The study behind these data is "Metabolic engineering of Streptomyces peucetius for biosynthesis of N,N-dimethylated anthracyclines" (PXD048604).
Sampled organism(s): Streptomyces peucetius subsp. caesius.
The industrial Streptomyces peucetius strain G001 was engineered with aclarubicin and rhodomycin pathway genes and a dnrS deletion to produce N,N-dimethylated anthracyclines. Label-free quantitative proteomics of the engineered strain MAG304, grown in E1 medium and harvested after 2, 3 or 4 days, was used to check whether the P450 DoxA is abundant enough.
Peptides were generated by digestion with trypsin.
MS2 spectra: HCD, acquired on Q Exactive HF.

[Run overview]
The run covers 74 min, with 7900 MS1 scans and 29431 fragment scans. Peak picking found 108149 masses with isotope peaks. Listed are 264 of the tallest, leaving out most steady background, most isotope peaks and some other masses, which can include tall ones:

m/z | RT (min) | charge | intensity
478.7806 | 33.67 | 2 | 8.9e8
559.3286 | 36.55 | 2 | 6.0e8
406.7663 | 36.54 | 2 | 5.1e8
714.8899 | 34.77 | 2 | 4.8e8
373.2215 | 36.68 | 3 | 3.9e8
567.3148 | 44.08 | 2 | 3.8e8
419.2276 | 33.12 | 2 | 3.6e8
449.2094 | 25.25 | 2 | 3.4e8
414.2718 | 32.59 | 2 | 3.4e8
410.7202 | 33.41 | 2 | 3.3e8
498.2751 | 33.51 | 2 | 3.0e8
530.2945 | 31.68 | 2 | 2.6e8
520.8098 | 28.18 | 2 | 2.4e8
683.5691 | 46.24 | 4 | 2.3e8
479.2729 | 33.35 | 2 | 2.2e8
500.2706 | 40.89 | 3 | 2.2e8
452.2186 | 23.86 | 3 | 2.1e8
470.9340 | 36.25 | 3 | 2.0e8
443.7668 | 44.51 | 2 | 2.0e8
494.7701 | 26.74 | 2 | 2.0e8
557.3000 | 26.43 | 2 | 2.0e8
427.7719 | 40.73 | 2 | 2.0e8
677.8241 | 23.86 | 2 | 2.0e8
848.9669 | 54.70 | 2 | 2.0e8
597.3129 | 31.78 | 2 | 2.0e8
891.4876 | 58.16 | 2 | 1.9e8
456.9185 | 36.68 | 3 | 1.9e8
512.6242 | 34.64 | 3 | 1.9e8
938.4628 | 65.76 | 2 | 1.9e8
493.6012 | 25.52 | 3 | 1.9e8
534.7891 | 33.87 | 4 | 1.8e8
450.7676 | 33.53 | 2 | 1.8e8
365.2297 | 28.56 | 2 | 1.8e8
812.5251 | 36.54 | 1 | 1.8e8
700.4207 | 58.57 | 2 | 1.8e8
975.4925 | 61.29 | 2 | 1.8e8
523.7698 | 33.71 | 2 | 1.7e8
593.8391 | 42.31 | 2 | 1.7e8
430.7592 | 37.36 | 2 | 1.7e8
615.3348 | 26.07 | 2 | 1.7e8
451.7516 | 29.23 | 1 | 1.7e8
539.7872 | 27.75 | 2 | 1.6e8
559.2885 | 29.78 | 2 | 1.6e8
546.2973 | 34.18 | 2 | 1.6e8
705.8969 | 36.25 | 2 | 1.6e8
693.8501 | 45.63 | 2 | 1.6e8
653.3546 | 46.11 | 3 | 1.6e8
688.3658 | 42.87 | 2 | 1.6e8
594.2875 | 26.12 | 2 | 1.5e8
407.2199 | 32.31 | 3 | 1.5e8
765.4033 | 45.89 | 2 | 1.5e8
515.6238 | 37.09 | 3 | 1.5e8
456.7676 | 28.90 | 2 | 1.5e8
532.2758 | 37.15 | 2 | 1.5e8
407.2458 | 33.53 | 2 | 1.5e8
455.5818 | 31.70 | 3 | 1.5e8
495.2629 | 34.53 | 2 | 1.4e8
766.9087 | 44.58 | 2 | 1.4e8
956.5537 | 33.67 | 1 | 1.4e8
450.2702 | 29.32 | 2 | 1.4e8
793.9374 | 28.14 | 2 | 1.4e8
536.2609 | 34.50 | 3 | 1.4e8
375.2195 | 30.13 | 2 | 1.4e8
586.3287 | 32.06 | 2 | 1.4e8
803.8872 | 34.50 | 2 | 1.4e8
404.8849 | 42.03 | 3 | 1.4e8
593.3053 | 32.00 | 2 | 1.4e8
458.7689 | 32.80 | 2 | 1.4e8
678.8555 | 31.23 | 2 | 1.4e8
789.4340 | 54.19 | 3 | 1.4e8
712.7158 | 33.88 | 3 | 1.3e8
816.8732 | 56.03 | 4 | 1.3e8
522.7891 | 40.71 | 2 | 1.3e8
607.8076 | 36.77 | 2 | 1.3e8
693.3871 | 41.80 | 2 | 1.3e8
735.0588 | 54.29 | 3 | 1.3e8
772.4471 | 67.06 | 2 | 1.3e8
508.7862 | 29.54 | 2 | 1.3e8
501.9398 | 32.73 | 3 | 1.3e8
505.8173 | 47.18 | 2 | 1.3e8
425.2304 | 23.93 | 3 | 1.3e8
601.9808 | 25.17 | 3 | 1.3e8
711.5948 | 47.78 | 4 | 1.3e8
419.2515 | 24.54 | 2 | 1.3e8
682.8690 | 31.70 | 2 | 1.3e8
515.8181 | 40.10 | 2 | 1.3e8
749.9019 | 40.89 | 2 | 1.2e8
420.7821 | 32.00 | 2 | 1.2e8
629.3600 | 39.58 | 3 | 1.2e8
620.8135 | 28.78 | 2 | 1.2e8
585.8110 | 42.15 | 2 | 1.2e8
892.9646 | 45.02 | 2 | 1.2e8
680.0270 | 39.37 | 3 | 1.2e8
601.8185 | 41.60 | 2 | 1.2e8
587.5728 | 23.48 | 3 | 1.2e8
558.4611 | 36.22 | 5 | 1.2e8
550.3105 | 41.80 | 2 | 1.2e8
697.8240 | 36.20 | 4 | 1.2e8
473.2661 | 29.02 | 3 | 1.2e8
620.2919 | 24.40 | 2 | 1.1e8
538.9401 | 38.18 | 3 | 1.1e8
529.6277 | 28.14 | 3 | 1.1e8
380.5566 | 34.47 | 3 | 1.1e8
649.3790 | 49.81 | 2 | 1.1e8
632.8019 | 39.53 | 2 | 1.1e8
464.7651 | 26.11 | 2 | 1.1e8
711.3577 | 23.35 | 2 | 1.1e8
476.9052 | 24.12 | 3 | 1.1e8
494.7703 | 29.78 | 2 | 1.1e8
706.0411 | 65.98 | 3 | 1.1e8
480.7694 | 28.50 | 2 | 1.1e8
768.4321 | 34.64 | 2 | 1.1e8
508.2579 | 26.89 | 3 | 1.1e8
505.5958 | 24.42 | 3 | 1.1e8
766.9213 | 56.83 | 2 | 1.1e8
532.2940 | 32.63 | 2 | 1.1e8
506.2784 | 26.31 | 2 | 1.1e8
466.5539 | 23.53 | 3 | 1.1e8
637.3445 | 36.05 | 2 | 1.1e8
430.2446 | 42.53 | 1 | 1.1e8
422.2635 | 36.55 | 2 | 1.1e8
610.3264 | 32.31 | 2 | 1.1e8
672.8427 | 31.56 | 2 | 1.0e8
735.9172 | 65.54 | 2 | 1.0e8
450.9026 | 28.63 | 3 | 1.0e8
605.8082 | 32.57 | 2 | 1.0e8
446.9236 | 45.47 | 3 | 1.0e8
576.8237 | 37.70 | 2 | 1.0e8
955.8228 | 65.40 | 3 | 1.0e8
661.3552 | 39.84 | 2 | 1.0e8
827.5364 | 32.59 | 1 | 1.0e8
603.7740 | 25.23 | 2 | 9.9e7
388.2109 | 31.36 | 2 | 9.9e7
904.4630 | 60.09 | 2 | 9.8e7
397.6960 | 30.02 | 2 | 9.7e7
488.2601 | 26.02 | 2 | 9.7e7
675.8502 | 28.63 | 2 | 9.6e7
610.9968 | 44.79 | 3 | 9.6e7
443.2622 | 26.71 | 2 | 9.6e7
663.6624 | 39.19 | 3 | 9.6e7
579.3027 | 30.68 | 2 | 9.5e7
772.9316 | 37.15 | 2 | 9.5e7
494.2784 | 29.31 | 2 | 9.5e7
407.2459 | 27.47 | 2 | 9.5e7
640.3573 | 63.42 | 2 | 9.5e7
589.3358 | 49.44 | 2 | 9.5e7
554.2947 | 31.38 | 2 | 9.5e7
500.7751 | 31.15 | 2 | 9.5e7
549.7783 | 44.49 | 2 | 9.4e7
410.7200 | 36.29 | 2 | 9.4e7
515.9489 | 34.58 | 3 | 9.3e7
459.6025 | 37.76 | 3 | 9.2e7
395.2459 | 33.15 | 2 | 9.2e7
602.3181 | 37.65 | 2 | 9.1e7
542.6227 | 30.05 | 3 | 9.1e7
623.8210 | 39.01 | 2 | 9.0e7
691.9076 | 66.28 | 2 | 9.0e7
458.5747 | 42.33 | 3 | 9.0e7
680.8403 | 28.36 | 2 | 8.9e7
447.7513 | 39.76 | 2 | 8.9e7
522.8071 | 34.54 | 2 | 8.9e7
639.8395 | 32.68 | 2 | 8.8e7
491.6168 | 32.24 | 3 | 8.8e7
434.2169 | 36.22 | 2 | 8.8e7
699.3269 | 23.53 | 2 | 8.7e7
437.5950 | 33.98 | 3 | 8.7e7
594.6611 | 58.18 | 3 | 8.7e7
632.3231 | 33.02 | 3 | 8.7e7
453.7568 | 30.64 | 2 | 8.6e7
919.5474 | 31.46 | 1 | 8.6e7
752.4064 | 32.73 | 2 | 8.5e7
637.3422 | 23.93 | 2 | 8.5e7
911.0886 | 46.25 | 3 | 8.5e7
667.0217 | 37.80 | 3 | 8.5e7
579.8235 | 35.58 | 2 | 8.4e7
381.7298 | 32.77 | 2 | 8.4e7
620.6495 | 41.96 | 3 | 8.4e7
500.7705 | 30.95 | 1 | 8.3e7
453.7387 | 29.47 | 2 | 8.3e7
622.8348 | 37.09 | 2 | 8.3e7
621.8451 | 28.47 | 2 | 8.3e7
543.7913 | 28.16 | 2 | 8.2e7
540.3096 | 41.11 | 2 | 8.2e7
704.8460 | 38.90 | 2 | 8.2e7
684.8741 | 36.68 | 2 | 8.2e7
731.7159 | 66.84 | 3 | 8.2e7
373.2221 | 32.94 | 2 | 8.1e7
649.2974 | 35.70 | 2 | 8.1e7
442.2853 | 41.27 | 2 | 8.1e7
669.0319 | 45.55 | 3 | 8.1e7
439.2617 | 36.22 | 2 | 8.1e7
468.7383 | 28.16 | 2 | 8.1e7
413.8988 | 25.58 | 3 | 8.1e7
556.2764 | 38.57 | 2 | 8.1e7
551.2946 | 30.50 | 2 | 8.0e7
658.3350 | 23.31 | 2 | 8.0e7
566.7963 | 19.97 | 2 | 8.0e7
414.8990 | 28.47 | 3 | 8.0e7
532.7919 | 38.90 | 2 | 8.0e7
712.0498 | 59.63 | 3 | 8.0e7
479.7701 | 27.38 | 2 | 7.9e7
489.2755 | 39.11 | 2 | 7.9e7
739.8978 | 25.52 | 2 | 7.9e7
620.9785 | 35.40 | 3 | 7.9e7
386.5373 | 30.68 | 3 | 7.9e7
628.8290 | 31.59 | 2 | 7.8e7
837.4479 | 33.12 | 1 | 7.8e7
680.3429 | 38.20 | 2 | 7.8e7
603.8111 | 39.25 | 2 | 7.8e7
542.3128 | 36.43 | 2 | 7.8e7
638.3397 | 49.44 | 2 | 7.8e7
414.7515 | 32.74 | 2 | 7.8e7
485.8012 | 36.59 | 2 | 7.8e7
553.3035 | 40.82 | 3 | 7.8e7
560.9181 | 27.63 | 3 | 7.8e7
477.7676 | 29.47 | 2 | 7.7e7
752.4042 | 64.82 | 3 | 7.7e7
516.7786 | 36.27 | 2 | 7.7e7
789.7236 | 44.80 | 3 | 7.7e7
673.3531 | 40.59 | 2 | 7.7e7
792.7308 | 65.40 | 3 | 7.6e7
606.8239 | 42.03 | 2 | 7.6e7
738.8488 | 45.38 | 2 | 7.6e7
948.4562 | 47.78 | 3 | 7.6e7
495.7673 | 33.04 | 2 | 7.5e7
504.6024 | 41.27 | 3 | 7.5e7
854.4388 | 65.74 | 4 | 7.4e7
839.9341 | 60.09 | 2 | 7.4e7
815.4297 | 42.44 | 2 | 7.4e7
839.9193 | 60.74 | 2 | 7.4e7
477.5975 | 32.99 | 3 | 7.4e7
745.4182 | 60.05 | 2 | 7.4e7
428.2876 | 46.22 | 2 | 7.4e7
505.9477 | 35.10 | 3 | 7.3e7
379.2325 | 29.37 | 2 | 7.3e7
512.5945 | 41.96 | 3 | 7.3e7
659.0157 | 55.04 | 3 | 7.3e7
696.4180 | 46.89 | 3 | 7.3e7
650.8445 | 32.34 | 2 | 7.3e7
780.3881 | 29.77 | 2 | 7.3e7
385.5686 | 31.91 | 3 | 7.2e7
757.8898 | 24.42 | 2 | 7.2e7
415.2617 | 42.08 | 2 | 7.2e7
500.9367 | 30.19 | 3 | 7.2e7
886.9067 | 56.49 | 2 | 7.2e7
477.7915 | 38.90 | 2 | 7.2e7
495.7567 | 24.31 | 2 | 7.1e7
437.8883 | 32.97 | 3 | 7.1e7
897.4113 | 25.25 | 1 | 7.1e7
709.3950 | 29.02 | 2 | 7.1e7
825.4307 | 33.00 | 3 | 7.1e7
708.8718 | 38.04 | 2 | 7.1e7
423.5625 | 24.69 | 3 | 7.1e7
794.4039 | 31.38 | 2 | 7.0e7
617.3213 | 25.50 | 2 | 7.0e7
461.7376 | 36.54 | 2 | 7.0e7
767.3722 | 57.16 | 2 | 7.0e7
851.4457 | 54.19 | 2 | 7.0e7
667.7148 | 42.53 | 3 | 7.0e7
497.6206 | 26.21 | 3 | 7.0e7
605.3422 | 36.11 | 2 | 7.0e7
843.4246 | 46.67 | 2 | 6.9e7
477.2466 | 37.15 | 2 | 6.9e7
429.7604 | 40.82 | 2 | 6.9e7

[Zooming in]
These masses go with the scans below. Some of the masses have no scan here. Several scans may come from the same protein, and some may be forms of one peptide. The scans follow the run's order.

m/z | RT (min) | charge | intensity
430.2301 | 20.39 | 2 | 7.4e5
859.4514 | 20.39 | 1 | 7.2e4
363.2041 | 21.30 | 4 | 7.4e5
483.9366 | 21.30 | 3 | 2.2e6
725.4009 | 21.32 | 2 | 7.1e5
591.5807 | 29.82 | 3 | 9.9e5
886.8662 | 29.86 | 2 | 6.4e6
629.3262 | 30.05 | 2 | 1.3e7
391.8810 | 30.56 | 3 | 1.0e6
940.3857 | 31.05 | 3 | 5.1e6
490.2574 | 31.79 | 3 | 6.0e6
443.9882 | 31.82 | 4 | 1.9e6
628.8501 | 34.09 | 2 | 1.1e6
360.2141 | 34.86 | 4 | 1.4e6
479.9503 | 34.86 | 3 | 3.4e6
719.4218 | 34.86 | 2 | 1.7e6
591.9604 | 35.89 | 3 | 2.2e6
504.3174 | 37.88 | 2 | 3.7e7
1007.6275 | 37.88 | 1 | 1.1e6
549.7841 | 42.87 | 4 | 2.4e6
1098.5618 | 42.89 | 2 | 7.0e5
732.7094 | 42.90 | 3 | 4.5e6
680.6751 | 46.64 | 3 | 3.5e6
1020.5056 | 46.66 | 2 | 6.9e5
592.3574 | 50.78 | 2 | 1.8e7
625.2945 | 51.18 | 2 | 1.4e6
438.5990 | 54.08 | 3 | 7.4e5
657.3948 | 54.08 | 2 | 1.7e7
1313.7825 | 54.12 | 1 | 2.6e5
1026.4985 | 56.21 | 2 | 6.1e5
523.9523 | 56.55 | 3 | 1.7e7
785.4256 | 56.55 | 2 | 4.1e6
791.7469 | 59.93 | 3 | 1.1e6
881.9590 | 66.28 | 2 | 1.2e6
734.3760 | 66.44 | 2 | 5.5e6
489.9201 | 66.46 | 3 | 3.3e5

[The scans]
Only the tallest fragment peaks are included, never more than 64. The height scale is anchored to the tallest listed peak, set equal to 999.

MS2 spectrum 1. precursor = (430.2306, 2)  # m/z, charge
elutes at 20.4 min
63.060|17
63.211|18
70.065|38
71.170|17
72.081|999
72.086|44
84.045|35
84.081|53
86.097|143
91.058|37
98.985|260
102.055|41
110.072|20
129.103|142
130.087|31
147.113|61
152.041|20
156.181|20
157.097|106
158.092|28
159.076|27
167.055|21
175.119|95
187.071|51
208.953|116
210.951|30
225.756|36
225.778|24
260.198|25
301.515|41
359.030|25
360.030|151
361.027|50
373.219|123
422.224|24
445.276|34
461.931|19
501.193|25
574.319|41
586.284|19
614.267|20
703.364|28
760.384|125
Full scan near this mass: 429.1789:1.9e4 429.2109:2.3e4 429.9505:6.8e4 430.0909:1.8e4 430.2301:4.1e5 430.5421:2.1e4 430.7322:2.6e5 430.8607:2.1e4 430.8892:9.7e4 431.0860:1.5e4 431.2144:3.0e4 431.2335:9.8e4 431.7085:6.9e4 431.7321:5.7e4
Marked peaks:
72.081: V immonium
84.045: E-H2O immonium
84.081: K-NH3 immonium
86.097: L/I immonium
102.055: E immonium
129.103: a2
130.087: y1-NH3
147.113: y1
157.097: b2
159.076: internal GE-CO
187.071: internal GE
260.198: y2
445.276: y4
574.319: y5
703.364: y6
760.384: y7
Match: VGEENALK (confident, 99%)
Protein: Cob(I)yrinic acid a,c-diamide adenosyltransferase (cobO, A0ABY6I384)

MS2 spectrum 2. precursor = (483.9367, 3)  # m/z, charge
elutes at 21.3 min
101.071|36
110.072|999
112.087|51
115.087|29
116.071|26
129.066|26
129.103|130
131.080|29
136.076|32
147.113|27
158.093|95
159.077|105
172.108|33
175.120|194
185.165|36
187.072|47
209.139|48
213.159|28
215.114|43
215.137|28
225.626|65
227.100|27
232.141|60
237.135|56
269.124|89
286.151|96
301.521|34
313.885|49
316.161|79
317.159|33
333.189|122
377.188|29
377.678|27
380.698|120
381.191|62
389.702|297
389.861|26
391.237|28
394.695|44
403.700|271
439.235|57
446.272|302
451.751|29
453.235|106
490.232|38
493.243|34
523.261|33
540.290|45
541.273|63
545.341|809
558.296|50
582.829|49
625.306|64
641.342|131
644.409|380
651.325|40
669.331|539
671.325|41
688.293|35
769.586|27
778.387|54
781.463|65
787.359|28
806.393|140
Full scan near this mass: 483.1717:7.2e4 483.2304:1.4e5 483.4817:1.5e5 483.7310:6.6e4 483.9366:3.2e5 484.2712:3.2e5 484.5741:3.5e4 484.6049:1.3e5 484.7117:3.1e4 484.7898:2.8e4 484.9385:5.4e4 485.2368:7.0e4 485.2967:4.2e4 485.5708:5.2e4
Marked peaks:
101.071: Q immonium
110.072: H immonium
112.087: R-NH3 immonium
131.080: internal GT-CO
158.093: y1-NH3
159.077: internal GT
175.120: y1
185.165: internal VI-CO
209.139: internal HV-CO
213.159: internal VI
215.114: y2-NH3
215.137: internal IT
232.141: y2
237.135: internal HV
269.124: b2-NH3
286.151: b2
316.161: y3-NH3
333.189: y3
391.237: y7²⁺
394.695: b7-H2O²⁺
403.700: b7²⁺
446.272: y4
453.235: b8²⁺
523.261: b5-H2O
541.273: b5
545.341: y5
582.829: y11²⁺
641.342: a6
644.409: y6
651.325: b6-H2O
669.331: b6
781.463: y7
806.393: b7
Match: ERPGTQHVVITGR (confident, 99%)
Protein: Cob(I)yrinic acid a,c-diamide adenosyltransferase (cobO, A0ABY6I384)

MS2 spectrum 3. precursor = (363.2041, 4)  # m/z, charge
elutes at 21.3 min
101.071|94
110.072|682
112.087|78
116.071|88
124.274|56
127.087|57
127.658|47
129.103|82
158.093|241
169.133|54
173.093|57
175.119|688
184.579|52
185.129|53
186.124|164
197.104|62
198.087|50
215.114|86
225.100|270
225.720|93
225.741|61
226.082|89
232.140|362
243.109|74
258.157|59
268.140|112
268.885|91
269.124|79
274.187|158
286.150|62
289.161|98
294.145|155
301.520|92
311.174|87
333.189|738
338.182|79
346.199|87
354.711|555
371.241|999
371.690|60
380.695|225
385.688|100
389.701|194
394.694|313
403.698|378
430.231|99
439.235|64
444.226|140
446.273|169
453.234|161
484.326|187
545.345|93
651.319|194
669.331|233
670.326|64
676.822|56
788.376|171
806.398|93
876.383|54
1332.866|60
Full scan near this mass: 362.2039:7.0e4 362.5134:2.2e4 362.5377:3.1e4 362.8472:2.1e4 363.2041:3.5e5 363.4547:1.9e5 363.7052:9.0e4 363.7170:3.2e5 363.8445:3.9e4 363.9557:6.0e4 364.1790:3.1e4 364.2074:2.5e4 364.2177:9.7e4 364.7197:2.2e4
Same neutral mass as scan 2, at another charge and at about the same time. The peaks in common include that scan's b7, b7²⁺, b8²⁺, y1, y2, y3, y4 and y5.
Marked peaks:
101.071: Q immonium
110.072: H immonium
112.087: R-NH3 immonium
158.093: y1-NH3
175.119: y1
215.114: y2-NH3
232.140: y2
258.157: a2
268.140: b2-H2O
269.124: b2-NH3
286.150: b2
333.189: y3
394.694: b7-H2O²⁺
403.698: b7²⁺
444.226: b8-H2O²⁺
446.273: y4
453.234: b8²⁺
545.345: y5
651.319: b6-H2O
669.331: b6
788.376: b7-H2O
806.398: b7
Match: ERPGTQHVVITGR (confident, 99%)
Protein: Cob(I)yrinic acid a,c-diamide adenosyltransferase (cobO, A0ABY6I384)

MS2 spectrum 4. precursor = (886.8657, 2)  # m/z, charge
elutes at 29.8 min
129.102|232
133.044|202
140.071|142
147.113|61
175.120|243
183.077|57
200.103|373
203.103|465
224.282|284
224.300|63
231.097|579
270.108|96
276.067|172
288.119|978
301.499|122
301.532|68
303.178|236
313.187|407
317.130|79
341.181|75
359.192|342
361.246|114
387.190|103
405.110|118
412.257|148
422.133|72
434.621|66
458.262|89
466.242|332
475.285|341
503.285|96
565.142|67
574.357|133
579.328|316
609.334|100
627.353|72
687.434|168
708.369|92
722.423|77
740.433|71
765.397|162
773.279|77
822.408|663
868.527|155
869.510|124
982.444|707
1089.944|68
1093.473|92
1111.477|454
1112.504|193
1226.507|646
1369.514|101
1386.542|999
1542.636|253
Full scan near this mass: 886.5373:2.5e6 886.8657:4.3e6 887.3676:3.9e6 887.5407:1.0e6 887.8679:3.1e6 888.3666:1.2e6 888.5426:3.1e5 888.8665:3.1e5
Marked peaks:
133.044: C(cam) immonium
175.120: y1
203.103: a2
231.097: b2
270.108: b3-H2O
276.067: internal C[Carbamidomethyl]D
288.119: b3
303.178: y2
317.130: internal GVC[Carbamidomethyl]
359.192: a4
387.190: b4
405.110: internal C[Carbamidomethyl]DE
466.242: y3
565.142: internal C[Carbamidomethyl]DEC[Carbamidomethyl]
579.328: y4
708.369: y5
765.397: y6
773.279: b7-H2O
822.408: y7
982.444: y8
1093.473: y9-H2O
1111.477: y9
1226.507: y10
1369.514: y11-NH3
1386.542: y11
1542.636: y13
Match: TEGVC[Carbamidomethyl]DEC[Carbamidomethyl]GGELYQR (confident, 99%)
Protein: Adenylate kinase (adk, A0ABY6IA72)

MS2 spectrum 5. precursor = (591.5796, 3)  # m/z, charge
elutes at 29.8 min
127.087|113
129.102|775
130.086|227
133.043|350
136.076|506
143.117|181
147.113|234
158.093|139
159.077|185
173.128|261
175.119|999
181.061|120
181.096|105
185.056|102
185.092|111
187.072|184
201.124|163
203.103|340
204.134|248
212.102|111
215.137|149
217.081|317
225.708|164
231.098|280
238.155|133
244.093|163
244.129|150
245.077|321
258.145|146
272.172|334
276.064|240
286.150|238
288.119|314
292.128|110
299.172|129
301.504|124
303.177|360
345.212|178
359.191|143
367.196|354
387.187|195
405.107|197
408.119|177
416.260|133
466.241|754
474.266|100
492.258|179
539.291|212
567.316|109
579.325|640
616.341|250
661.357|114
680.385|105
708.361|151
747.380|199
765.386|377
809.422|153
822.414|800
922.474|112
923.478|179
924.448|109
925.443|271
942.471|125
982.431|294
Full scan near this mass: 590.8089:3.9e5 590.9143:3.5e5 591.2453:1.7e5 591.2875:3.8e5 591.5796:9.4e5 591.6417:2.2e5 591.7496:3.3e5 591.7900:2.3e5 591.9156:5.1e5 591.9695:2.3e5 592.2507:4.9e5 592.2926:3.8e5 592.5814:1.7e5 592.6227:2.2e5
Same neutral mass as scan 4, in a different charge state and at about the same time. The peaks in common include that scan's y1, y2, y3, y4, y5, y6, y7 and y8.
Marked peaks:
133.043: C(cam) immonium
136.076: Y immonium
158.093: y1-NH3
159.077: internal EG-CO
175.119: y1
187.072: internal EG
203.103: a2
217.081: internal DE-CO
231.098: b2
244.093: internal GGE
245.077: internal DE
276.064: internal C[Carbamidomethyl]D
286.150: y2-NH3
288.119: b3
292.128: internal YQ
303.177: y2
359.191: a4
387.187: b4
405.107: internal C[Carbamidomethyl]DE
466.241: y3
579.325: y4
708.361: y5
747.380: y6-H2O
765.386: y6
822.414: y7
982.431: y8
Match: TEGVC[Carbamidomethyl]DEC[Carbamidomethyl]GGELYQR (confident, 99%)
Protein: Adenylate kinase (adk, A0ABY6IA72)

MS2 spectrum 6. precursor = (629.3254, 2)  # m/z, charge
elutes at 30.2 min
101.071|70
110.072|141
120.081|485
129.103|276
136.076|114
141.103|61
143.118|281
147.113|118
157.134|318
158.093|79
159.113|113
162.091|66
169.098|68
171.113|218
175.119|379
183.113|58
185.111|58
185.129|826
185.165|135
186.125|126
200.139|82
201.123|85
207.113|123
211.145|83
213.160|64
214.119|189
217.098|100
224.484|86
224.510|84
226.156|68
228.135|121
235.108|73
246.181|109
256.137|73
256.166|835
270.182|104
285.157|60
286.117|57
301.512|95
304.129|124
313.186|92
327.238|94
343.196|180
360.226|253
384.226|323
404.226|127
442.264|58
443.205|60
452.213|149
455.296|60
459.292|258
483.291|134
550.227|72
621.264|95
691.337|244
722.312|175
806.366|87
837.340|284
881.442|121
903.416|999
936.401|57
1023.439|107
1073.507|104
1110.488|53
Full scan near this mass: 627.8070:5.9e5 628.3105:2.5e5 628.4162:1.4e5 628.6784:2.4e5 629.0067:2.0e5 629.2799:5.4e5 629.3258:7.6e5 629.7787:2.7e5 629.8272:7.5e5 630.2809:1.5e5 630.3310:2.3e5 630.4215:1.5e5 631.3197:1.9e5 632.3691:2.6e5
Marked peaks:
101.071: Q immonium
157.134: a2
158.093: y1-NH3
175.119: y1
185.129: b2
256.166: b3
404.226: y3
443.205: y8-H2O²⁺
452.213: y8²⁺
691.337: y6
806.366: y7
903.416: y8
Match: ALAVPDTADQTR (confident, 99%)

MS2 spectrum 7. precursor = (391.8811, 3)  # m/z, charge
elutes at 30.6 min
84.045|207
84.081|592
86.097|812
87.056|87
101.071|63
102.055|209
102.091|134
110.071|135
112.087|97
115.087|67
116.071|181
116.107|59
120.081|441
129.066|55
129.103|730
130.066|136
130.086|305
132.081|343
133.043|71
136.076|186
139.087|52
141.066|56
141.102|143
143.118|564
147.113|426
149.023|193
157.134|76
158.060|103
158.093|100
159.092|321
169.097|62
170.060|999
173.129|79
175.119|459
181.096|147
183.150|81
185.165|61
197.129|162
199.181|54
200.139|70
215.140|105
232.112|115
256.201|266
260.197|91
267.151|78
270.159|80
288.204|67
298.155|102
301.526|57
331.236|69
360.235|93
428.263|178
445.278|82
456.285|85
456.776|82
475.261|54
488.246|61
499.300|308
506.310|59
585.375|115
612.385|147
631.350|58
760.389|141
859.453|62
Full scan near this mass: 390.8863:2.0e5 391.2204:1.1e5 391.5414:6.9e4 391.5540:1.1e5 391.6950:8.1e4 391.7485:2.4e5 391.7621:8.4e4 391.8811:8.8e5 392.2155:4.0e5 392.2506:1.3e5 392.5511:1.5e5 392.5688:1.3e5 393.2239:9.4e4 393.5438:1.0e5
Compared with scan 1, the neutral mass is about 314.17 Da heavier. Shared peaks include scan 1's y1, y2, y4 and y7.
Marked peaks:
84.045: E-H2O immonium
84.081: K-NH3 immonium
86.097: L/I immonium
87.056: N immonium
102.055: E immonium
129.103: y1-H2O
130.086: y1-NH3
147.113: y1
158.093: b2²⁺
159.092: W immonium
260.197: y2
298.155: b2-NH3
331.236: y3
445.278: y4
760.389: y7
859.453: y8
Match: WKVGEENALK (confident, 99%)
Protein: Cob(I)yrinic acid a,c-diamide adenosyltransferase (cobO, A0ABY6I384)

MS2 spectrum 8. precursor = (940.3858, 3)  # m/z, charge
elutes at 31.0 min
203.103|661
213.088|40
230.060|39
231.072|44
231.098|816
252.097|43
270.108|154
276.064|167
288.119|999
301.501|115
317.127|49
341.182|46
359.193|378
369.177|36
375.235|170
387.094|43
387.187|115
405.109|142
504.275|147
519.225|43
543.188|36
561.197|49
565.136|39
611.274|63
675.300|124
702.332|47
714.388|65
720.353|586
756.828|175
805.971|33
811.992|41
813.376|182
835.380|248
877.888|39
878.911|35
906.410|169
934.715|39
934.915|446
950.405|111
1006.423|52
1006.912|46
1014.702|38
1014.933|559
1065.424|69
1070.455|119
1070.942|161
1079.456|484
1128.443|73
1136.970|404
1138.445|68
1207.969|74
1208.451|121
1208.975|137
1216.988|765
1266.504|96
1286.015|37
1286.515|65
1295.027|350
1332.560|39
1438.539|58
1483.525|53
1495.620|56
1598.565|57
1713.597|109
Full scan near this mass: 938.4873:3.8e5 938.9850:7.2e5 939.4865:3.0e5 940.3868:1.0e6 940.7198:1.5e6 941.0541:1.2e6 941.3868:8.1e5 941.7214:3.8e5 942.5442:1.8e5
Relative to scan 5, this peptide measures about 1046.42 Da heavier. The peaks in common include scan 5's b2, b3 and b4.
Marked peaks:
203.103: a2
213.088: b2-H2O
231.098: b2
270.108: b3-H2O
276.064: internal C[Carbamidomethyl]D
288.119: b3
317.127: internal GVC[Carbamidomethyl]
359.193: a4
369.177: b4-H2O
375.235: y3
387.094: internal C[Carbamidomethyl]DE-H2O
387.187: b4
405.109: internal C[Carbamidomethyl]DE
504.275: y4
565.136: internal C[Carbamidomethyl]DEC[Carbamidomethyl]
611.274: y10²⁺
675.300: y11²⁺
720.353: y6
756.828: y12²⁺
813.376: y13²⁺
835.380: y7
877.888: y14²⁺
906.410: y15²⁺
934.715: precursor-NH3³⁺
934.915: y16²⁺
950.405: y8
1006.423: y17-NH3²⁺
1014.933: y17²⁺
1065.424: y9
1070.455: y18-H2O²⁺
1070.942: y18-NH3²⁺
1079.456: y18²⁺
1128.443: y19-NH3²⁺
1136.970: y19²⁺
1207.969: y20-H2O²⁺
1216.988: y20²⁺
1266.504: y21²⁺
1286.015: y22-H2O²⁺
1286.515: y22-NH3²⁺
1295.027: y22²⁺
1332.560: y11-NH3
1495.620: y12-NH3
Match: TEGVC[Carbamidomethyl]DEC[Carbamidomethyl]GGELYQRDDDSEETVR (confident, 99%)
Protein: Adenylate kinase (adk, A0ABY6IA72)

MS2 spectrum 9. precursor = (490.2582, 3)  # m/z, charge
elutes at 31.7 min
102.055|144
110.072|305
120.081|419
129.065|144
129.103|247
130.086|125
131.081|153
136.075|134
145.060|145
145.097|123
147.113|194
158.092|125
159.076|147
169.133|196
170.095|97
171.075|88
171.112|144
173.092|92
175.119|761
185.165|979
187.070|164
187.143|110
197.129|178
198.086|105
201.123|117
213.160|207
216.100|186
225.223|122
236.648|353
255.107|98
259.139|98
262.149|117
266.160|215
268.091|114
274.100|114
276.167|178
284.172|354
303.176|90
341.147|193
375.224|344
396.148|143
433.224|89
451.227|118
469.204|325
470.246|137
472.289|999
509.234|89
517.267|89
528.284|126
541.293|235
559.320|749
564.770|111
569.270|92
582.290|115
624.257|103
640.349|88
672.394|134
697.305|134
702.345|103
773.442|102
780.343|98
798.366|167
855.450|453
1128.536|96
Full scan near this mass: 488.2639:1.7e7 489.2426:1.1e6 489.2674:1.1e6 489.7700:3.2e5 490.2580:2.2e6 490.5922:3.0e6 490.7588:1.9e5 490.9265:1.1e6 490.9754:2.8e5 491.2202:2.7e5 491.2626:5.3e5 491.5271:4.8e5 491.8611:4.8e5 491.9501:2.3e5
Marked peaks:
102.055: E immonium
110.072: H immonium
129.103: y1-H2O
130.086: y1-NH3
147.113: y1
185.165: a2
198.086: internal GAS-H2O
213.160: b2
216.100: internal GAS
266.160: y2-H2O
284.172: y2
470.246: y3
541.293: y4
564.770: y11²⁺
640.349: y5
855.450: y8
1128.536: y11
Match: VLGASGEGGTVAWHK (confident, 99%)
Protein: Cob(I)yrinic acid a,c-diamide adenosyltransferase (cobO, A0ABY6I384)

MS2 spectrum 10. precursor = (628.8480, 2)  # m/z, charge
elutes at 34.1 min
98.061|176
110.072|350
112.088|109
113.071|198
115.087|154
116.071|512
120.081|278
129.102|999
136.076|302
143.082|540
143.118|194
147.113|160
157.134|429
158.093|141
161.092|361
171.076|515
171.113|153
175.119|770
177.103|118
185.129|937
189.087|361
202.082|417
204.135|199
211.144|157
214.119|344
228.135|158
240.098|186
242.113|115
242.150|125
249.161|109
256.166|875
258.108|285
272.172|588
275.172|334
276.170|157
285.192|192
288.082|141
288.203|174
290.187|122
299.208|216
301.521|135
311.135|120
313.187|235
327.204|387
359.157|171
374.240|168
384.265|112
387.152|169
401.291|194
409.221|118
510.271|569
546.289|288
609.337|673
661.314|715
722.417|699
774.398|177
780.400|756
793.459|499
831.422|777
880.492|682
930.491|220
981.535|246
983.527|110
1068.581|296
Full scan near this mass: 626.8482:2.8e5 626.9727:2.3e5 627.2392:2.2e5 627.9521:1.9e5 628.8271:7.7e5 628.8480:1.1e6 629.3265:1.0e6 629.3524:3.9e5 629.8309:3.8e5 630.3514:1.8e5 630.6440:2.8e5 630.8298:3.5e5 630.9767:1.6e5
Marked peaks:
129.102: y1-H2O
147.113: y1
157.134: a2
185.129: b2
204.135: y2
214.119: internal AAA
228.135: internal AVG
242.150: internal AAV
256.166: b3
275.172: y3
288.082: internal N[Deamidated]GD
299.208: a4
313.187: internal AAAV
327.204: b4
374.240: y4
387.152: internal N[Deamidated]GDV
546.289: y6
661.314: y7
774.398: y8
831.422: y9
930.491: y10
Match: IAAAVGIN[Deamidated]GDVAGK (confident, 99%)
Protein: GMP reductase (guaB1, A0ABY6I5N4)

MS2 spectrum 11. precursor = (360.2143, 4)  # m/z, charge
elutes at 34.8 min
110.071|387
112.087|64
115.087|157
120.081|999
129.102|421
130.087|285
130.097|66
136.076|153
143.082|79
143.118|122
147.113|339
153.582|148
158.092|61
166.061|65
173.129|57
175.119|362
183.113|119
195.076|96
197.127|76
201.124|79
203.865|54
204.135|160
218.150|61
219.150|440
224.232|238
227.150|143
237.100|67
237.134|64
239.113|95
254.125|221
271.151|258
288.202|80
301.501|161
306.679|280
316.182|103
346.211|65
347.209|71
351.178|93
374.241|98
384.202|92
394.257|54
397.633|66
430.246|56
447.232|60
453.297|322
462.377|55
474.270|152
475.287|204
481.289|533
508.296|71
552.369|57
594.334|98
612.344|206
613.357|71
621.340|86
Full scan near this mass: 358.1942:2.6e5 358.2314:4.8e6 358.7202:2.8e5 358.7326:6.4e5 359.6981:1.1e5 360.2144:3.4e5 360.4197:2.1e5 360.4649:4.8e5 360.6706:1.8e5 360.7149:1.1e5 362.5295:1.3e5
Marked peaks:
110.071: H immonium
112.087: R-NH3 immonium
120.081: F immonium
129.102: y1-H2O
130.087: y1-NH3
147.113: y1
204.135: y2
237.134: internal VH
239.113: internal HT
254.125: b2-NH3
271.151: b2
306.679: y6²⁺
346.211: internal VFV
347.209: y7-H2O²⁺
351.178: b3-NH3
374.241: y4
384.202: internal FVH
453.297: a4
475.287: y5
481.289: b4
594.334: y6-H2O
612.344: y6
Match: NRPLVFVHTGIGK (confident, 99%)
Protein: Cob(I)yrinic acid a,c-diamide adenosyltransferase (cobO, A0ABY6I384)

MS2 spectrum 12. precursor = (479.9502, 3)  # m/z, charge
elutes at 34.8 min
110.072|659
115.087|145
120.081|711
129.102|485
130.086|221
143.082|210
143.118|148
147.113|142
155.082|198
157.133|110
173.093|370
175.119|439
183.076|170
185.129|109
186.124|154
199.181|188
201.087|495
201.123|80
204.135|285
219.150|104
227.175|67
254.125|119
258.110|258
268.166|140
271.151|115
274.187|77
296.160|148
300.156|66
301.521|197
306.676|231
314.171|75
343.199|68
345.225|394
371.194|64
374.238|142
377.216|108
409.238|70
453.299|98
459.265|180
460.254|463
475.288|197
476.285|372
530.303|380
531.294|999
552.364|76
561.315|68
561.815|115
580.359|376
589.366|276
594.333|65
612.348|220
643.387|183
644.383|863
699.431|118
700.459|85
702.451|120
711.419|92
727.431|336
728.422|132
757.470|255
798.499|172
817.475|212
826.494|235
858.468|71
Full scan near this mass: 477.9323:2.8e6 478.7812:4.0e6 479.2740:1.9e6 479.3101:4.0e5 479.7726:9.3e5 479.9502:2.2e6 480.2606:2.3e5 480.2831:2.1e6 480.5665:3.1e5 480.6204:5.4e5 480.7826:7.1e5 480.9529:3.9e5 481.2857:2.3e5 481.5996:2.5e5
The same neutral mass as scan 11, at another charge and at about the same time. The peaks in common include that scan's b2, y1, y2, y4, y5, y6 and y6²⁺.
Marked peaks:
110.072: H immonium
120.081: F immonium
129.102: y1-H2O
130.086: y1-NH3
147.113: y1
186.124: y2-H2O
204.135: y2
254.125: b2-NH3
271.151: b2
306.676: y6²⁺
374.238: y4
475.288: y5
552.364: a5
561.315: b10²⁺
580.359: b5
594.333: y6-H2O
612.348: y6
699.431: a6
711.419: y7
727.431: b6
798.499: a7
826.494: b7
Match: NRPLVFVHTGIGK (confident, 99%)
Protein: Cob(I)yrinic acid a,c-diamide adenosyltransferase (cobO, A0ABY6I384)
Apparently also in the isolation window: AADLLVTTR (2+), giving b2 143.082, y1 175.119, b3 258.110, b4 371.194, y3 377.216, y4 476.285, y5 589.366, y6 702.451, y7 817.475

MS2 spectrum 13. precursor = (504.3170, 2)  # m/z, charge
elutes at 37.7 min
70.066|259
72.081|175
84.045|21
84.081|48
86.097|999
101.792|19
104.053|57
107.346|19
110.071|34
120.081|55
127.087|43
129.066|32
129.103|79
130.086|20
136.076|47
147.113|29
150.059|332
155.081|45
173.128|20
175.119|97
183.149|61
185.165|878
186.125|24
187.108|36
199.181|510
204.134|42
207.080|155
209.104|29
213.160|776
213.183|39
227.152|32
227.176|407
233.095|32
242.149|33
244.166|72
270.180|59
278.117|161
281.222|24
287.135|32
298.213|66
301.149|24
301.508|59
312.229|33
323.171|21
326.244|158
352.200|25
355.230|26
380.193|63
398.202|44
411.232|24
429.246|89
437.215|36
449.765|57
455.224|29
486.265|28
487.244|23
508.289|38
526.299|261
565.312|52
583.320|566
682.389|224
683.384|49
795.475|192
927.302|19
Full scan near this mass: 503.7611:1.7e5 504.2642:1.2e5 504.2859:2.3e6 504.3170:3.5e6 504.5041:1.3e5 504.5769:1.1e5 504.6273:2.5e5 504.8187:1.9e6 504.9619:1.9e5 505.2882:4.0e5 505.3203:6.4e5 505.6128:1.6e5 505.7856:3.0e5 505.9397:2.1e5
Marked peaks:
70.066: P immonium
72.081: V immonium
84.081: K-NH3 immonium
86.097: L/I immonium
127.087: internal GP-CO
129.066: internal GA
129.103: y1-H2O
130.086: y1-NH3
147.113: y1
155.081: internal GP
185.165: a2
186.125: y2-H2O
187.108: y2-NH3
204.134: y2
213.160: b2
270.180: internal LVG
312.229: internal VLV
323.171: internal PPGA
326.244: b3
380.193: internal PPGAG
429.246: y5
526.299: y6
583.320: y7
682.389: y8
795.475: y9
Match: IVLVGPPGAGK (confident, 99%)
Protein: Adenylate kinase (adk, A0ABY6IA72)

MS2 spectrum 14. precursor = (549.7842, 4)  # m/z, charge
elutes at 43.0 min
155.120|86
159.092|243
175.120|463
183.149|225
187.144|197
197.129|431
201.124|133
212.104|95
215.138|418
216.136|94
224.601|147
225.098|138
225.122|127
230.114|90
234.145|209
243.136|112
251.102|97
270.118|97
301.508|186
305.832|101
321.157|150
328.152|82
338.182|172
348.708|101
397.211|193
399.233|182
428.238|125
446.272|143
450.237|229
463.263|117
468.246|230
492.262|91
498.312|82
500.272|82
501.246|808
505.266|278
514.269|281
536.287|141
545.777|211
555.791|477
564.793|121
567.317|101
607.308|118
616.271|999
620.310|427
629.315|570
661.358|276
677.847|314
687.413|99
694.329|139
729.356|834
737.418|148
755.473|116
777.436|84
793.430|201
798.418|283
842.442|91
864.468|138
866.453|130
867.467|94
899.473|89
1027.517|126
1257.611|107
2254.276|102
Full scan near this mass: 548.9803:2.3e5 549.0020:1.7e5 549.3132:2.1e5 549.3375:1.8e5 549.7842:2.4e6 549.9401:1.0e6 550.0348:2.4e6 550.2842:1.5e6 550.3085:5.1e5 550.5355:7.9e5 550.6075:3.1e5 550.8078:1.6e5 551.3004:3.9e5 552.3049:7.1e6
Marked peaks:
175.120: y1
212.104: internal TQ-H2O
230.114: internal TQ
321.157: y2-NH3
328.152: internal TEP
338.182: y2
399.233: b3
450.237: b7²⁺
498.312: b4
501.246: y3
505.266: b8-H2O²⁺
514.269: b8²⁺
555.791: b9-H2O²⁺
564.793: b9²⁺
616.271: y4
620.310: b15³⁺
629.315: b10²⁺
661.358: b5
677.847: b11²⁺
729.356: y5
798.418: b6
842.442: y6
899.473: b7
1027.517: b8
1257.611: b10
Match: RLEVYHTQTEPIIDYYR (confident, 99%)
Protein: Adenylate kinase (adk, A0ABY6IA72)
Apparently also in the isolation window: ELEWSHEGIVAYSK (3+), giving y2 234.145, b2 243.136, y3 397.211, y4 468.246, y5 567.317, y7 737.418

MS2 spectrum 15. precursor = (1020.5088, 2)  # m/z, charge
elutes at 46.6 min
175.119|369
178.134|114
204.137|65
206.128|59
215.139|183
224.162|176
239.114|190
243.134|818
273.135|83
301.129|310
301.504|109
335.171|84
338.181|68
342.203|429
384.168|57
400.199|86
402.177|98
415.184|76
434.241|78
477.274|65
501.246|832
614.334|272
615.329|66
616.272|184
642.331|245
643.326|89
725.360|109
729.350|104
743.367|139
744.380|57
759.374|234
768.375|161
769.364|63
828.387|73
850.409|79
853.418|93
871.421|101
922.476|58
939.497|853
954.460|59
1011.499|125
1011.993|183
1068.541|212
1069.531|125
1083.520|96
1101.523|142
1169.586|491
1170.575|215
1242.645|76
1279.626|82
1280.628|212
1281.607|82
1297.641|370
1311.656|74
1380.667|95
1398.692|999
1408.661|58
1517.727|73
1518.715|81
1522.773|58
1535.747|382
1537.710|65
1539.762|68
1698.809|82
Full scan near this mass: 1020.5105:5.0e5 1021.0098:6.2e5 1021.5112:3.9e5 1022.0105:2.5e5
Compared with scan 14, this peptide measures about 156.10 Da lighter. The peaks in common include that scan's y1, y2, y3, y4 and y5. Shifted by that mass: that scan's b3 to 243.134 (b2 here), b4 to 342.203 (b3 here), b7 to 743.367 (b6 here), b8 to 871.421 (b7 here), b10 to 1101.523 (b9 here).
Marked peaks:
175.119: y1
215.139: a2
239.114: internal HT
243.134: b2
273.135: internal YH-CO
301.129: internal YH
338.181: y2
342.203: b3
384.168: internal YHT-H2O
400.199: internal VYH
402.177: internal YHT
501.246: y3
616.272: y4
642.331: b5
725.360: b6-H2O
729.350: y5
743.367: b6
759.374: y12-H2O²⁺
768.375: y12²⁺
853.418: b7-H2O
871.421: b7
922.476: y7-NH3
939.497: y7
954.460: b8-H2O
1011.499: precursor-H2O²⁺
1011.993: precursor-NH3²⁺
1068.541: y8
1083.520: b9-H2O
1101.523: b9
1169.586: y9
1279.626: y10-H2O
1280.628: y10-NH3
1297.641: y10
1311.656: b11
1380.667: y11-H2O
1398.692: y11
1517.727: y12-H2O
1518.715: y12-NH3
1535.747: y12
1539.762: b13
1698.809: y13
Match: LEVYHTQTEPIIDYYR (confident, 99%)
Protein: Adenylate kinase (adk, A0ABY6IA72)

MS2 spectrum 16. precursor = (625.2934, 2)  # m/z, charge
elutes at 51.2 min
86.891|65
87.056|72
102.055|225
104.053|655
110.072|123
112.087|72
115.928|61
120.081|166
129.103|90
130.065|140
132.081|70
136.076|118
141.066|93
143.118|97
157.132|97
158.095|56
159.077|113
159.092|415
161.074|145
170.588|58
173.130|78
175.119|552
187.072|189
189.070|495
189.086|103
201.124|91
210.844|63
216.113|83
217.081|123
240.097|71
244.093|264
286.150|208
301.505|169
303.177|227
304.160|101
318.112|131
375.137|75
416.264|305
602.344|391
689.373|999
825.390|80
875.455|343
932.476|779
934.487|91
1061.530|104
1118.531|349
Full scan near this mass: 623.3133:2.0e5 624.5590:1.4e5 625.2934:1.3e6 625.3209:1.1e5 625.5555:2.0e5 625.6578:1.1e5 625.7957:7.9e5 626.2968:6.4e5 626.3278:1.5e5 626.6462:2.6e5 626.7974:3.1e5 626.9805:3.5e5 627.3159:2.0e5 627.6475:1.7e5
Marked peaks:
102.055: E immonium
104.053: M immonium
112.087: R-NH3 immonium
158.095: y1-NH3
159.077: internal GE-CO
159.092: W immonium
161.074: a2
175.119: y1
187.072: internal GE
189.070: b2
244.093: internal GEG
286.150: y2-NH3
303.177: y2
318.112: b3
375.137: b4
416.264: y3
602.344: y4
689.373: y5
875.455: y6
932.476: y7
1061.530: y8
1118.531: y9
Match: MGEGWSWIQR (confident, 99%)
Protein: Cob(I)yrinic acid a,c-diamide adenosyltransferase (cobO, A0ABY6I384)

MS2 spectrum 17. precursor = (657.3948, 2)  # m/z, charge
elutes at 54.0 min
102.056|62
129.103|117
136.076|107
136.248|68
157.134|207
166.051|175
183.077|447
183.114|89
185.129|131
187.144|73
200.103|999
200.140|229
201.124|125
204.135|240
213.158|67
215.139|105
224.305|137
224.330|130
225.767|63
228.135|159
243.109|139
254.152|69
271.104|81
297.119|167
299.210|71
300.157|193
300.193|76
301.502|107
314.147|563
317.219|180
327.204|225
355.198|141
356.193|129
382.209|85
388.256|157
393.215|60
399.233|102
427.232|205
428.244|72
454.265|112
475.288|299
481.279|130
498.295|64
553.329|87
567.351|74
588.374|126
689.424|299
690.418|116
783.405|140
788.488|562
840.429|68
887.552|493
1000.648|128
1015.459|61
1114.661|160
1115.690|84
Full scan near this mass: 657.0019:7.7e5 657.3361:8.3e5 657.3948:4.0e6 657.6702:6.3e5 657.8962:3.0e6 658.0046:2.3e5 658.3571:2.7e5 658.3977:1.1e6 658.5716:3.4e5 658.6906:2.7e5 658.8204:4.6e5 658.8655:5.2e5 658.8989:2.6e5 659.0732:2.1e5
Marked peaks:
129.103: y1-H2O
157.134: internal AL-CO
183.077: b2-NH3
183.114: internal VT-H2O
185.129: internal AL
187.144: internal TI-CO
200.103: b2
200.140: internal NL-CO
201.124: internal VT
204.135: y2
213.158: internal LV
215.139: internal TI
228.135: internal NL
243.109: internal QN
297.119: b3-NH3
299.210: y3-H2O
300.193: y3-NH3
314.147: b3
317.219: y3
327.204: internal NLV
356.193: internal QNL
388.256: y4
399.233: a4
427.232: b4
475.288: y5
588.374: y6
689.424: y7
788.488: y8
887.552: y9
1000.648: y10
Match: AQNLVVTISALGK (confident, 99%)
Protein: Adenylate kinase (adk, A0ABY6IA72)

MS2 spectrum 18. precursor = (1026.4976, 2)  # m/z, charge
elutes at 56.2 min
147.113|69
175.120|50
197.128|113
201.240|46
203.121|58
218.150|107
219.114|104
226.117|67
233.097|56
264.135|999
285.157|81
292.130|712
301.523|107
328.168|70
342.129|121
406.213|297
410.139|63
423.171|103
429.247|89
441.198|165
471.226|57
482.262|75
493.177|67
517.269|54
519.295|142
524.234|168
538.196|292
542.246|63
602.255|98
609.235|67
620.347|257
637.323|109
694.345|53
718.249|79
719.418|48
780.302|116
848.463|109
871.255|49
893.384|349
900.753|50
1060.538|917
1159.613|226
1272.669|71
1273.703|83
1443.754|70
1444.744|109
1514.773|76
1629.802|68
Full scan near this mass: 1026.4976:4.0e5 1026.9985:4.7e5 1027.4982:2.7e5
Marked peaks:
147.113: y1
197.128: internal VP
218.150: y2
264.135: a2
285.157: internal GNL
292.130: b2
342.129: internal PDE
406.213: y4
410.139: internal YMD
423.171: b3
441.198: internal VPDE
519.295: y5
538.196: b4
542.246: internal PDEVT
609.235: b5
620.347: y6
719.418: y7
780.302: b7
848.463: y8
893.384: b8
1060.538: y10
1159.613: y11
1272.669: y12
1443.754: y14
1514.773: y15
1629.802: y16
Match: [Carbamidomethyl]-AYMDAGNLVPDEVTIGMAK (likely, 75%)
Protein: Adenylate kinase (adk, A0ABY6IA72), if the peptide is right

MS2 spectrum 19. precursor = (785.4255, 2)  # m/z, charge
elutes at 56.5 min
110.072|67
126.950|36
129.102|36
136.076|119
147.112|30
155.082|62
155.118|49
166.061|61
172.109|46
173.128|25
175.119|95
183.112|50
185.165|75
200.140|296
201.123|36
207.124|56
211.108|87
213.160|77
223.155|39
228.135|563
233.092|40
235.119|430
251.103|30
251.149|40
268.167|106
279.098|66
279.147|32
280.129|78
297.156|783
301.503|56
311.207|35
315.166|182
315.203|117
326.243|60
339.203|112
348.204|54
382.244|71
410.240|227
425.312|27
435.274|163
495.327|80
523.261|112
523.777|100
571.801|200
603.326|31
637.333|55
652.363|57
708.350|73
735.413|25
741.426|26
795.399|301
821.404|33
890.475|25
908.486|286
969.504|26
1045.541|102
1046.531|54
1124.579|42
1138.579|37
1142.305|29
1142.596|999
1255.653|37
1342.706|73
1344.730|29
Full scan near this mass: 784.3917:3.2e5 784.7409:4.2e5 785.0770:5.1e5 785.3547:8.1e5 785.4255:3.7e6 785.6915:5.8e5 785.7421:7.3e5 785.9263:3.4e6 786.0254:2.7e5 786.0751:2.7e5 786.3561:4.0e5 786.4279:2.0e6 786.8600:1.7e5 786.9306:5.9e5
Marked peaks:
110.072: H immonium
173.128: internal LS-CO
175.119: y1
183.112: internal LS-H2O
200.140: a2
201.123: internal LS
207.124: internal PH-CO
211.108: b2-NH3
223.155: internal HI-CO
228.135: b2
235.119: internal PH
251.149: internal HI
297.156: b3-H2O
315.166: b3
348.204: internal IPH
410.240: b4-H2O
435.274: y3
571.801: y10²⁺
795.399: y7
890.475: y8-H2O
908.486: y8
1045.541: y9
1124.579: y10-H2O
1142.596: y10
1342.706: y12
Match: NLSIPHISTGDLFR (confident, 99%)
Protein: Adenylate kinase (adk, A0ABY6IA72)

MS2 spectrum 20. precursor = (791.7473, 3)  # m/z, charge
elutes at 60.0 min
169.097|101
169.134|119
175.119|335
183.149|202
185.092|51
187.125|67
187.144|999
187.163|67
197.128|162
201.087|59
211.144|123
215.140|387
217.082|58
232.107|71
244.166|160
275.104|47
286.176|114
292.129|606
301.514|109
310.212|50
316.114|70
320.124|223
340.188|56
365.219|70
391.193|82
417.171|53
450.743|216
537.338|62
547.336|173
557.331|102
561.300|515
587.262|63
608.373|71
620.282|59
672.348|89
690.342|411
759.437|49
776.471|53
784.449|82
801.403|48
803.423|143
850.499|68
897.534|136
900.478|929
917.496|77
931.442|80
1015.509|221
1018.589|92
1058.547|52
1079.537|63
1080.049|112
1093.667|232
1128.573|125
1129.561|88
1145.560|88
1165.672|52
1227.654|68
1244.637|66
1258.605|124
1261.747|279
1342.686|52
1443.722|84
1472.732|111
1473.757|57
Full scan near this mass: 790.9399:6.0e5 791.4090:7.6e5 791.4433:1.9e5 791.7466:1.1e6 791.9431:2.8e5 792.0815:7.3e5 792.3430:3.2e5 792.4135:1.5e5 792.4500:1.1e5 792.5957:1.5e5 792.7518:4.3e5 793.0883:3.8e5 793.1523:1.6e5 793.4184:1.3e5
Marked peaks: no ion series assigned
Match: none found

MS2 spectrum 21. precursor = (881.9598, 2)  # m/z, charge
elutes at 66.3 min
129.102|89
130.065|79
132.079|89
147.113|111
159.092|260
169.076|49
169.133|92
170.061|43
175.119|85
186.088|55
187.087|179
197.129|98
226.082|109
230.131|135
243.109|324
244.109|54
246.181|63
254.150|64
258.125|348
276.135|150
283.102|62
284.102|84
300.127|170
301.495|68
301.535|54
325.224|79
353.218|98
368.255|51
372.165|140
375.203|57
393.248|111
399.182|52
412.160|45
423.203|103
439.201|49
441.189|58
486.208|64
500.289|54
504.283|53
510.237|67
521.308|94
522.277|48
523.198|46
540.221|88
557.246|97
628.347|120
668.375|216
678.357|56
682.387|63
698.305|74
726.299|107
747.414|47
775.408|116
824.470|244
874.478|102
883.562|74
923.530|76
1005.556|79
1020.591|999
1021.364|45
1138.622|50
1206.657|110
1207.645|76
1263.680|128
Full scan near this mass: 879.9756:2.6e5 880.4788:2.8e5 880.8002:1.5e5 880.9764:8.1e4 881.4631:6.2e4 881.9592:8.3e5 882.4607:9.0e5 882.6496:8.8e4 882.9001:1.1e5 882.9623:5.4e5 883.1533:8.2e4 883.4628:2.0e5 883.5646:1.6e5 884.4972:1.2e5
Marked peaks:
129.102: y1-H2O
147.113: y1
159.092: W immonium
169.133: internal PV-CO
186.088: internal QG
197.129: internal PV
230.131: a2
243.109: internal NQ
244.109: internal GW
246.181: y2
254.150: internal PVG
258.125: b2
276.135: internal FQ
353.218: internal PVGV
372.165: b3
375.203: internal VFQ
393.248: y3
423.203: internal FQF
486.208: internal WNQG
500.289: internal PVGVF
504.283: y4-NH3
521.308: y4
540.221: b5-NH3
557.246: b5
628.347: internal PVGVFQ
668.375: y5
726.299: b6-NH3
824.470: y7
923.530: y8
1020.591: y9
1206.657: y10
1263.680: y11
Match: AWNQGWPVGVFQFVK (confident, 98%)
Protein: Cob(I)yrinic acid a,c-diamide adenosyltransferase (cobO, A0ABY6I384)

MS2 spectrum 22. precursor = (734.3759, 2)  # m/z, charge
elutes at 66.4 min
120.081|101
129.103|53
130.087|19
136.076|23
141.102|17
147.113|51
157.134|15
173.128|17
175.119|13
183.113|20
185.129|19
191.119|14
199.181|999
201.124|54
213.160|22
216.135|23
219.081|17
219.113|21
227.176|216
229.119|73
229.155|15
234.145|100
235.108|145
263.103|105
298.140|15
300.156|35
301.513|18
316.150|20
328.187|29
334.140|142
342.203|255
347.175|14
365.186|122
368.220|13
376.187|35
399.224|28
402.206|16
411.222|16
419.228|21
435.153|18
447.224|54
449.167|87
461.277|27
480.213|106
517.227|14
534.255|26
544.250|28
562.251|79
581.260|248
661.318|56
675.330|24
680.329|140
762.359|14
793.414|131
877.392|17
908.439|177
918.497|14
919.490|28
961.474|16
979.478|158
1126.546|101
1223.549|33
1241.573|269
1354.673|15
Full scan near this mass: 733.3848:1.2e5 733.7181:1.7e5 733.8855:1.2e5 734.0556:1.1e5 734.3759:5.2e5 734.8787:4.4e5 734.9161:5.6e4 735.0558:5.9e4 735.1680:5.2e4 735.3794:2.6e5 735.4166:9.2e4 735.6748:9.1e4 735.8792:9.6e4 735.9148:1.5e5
Marked peaks:
120.081: F immonium
129.103: y1-H2O
130.087: y1-NH3
147.113: y1
173.128: internal VT-CO
183.113: internal VT-H2O
191.119: internal FA-CO
199.181: a2
201.124: internal VT
213.160: internal LV
216.135: y2-H2O
219.081: internal MS
219.113: internal FA
227.176: b2
229.119: internal ID
234.145: y2
235.108: internal DF-CO
263.103: internal DF
298.140: internal VTD-H2O
300.156: internal ADL
316.150: internal VTD
328.187: internal DLV
334.140: internal DFA
342.203: b3
347.175: y3-H2O
365.186: y3
376.187: internal IDF
399.224: internal ADLV
435.153: internal TDMS
447.224: internal IDFA
449.167: internal DFAD
480.213: y4
581.260: y5
675.330: b6
680.329: y6
793.414: y7
908.439: y8
961.474: y9-H2O
979.478: y9
1126.546: y10
1241.573: y11
Match: LIDFADLVTDMSK (confident, 99%)
Protein: Cob(I)yrinic acid a,c-diamide adenosyltransferase (cobO, A0ABY6I384)

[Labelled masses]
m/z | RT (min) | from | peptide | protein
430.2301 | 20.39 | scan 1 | VGEENALK | cobO
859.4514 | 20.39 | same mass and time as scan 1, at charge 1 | VGEENALK | cobO
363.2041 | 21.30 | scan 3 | ERPGTQHVVITGR | cobO
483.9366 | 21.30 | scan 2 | ERPGTQHVVITGR | cobO
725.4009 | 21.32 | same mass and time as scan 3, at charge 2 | ERPGTQHVVITGR | cobO
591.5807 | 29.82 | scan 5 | TEGVC[Carbamidomethyl]DEC[Carbamidomethyl]GGELYQR | adk
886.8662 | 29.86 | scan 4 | TEGVC[Carbamidomethyl]DEC[Carbamidomethyl]GGELYQR | adk
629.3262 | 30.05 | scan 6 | ALAVPDTADQTR | -
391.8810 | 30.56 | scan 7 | WKVGEENALK | cobO
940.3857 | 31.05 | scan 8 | TEGVC[Carbamidomethyl]DEC[Carbamidomethyl]GGELYQRDDDSEETVR | adk
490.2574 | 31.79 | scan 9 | VLGASGEGGTVAWHK | cobO
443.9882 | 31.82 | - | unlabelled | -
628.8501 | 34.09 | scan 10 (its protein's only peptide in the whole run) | IAAAVGIN[Deamidated]GDVAGK | guaB1 (rests on one peptide)
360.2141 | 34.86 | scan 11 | NRPLVFVHTGIGK | cobO
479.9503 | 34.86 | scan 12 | NRPLVFVHTGIGK | cobO
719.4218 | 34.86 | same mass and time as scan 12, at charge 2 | NRPLVFVHTGIGK | cobO
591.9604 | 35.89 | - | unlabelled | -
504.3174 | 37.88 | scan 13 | IVLVGPPGAGK | adk
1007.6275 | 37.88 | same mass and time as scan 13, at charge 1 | IVLVGPPGAGK | adk
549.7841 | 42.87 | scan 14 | RLEVYHTQTEPIIDYYR | adk
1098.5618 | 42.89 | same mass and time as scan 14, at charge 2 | RLEVYHTQTEPIIDYYR | adk
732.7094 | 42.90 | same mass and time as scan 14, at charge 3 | RLEVYHTQTEPIIDYYR | adk
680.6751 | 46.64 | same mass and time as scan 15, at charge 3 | LEVYHTQTEPIIDYYR | adk
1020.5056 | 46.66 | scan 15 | LEVYHTQTEPIIDYYR | adk
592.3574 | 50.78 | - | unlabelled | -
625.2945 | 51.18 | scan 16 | MGEGWSWIQR | cobO
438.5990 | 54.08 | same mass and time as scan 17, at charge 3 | AQNLVVTISALGK | adk
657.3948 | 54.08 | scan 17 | AQNLVVTISALGK | adk
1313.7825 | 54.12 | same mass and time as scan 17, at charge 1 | AQNLVVTISALGK | adk
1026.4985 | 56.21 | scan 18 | [Carbamidomethyl]-AYMDAGNLVPDEVTIGMAK (uncertain) | adk, if the peptide is right
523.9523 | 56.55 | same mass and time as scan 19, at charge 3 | NLSIPHISTGDLFR | adk
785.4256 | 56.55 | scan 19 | NLSIPHISTGDLFR | adk
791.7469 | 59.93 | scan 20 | unlabelled | -
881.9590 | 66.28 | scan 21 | AWNQGWPVGVFQFVK | cobO
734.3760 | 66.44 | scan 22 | LIDFADLVTDMSK | cobO
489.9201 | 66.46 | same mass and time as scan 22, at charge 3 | LIDFADLVTDMSK | cobO

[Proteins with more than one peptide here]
- Scans 1, 2, 3, 7, 9, 11, 12, 16, 21 and 22: 8 peptides of Cob(I)yrinic acid a,c-diamide adenosyltransferase (cobO, A0ABY6I384). These scans cover residues 21-33, 46-60, 64-98, 155-167 and 173-185 of its 202 residues.
- Scans 4, 5, 8, 13, 14, 15, 17 and 19: 7 peptides of Adenylate kinase (adk, A0ABY6IA72). These scans cover residues 3-13, 23-36, 147-170 and 172-201 of its 221 residues. Scan 18 may belong here too.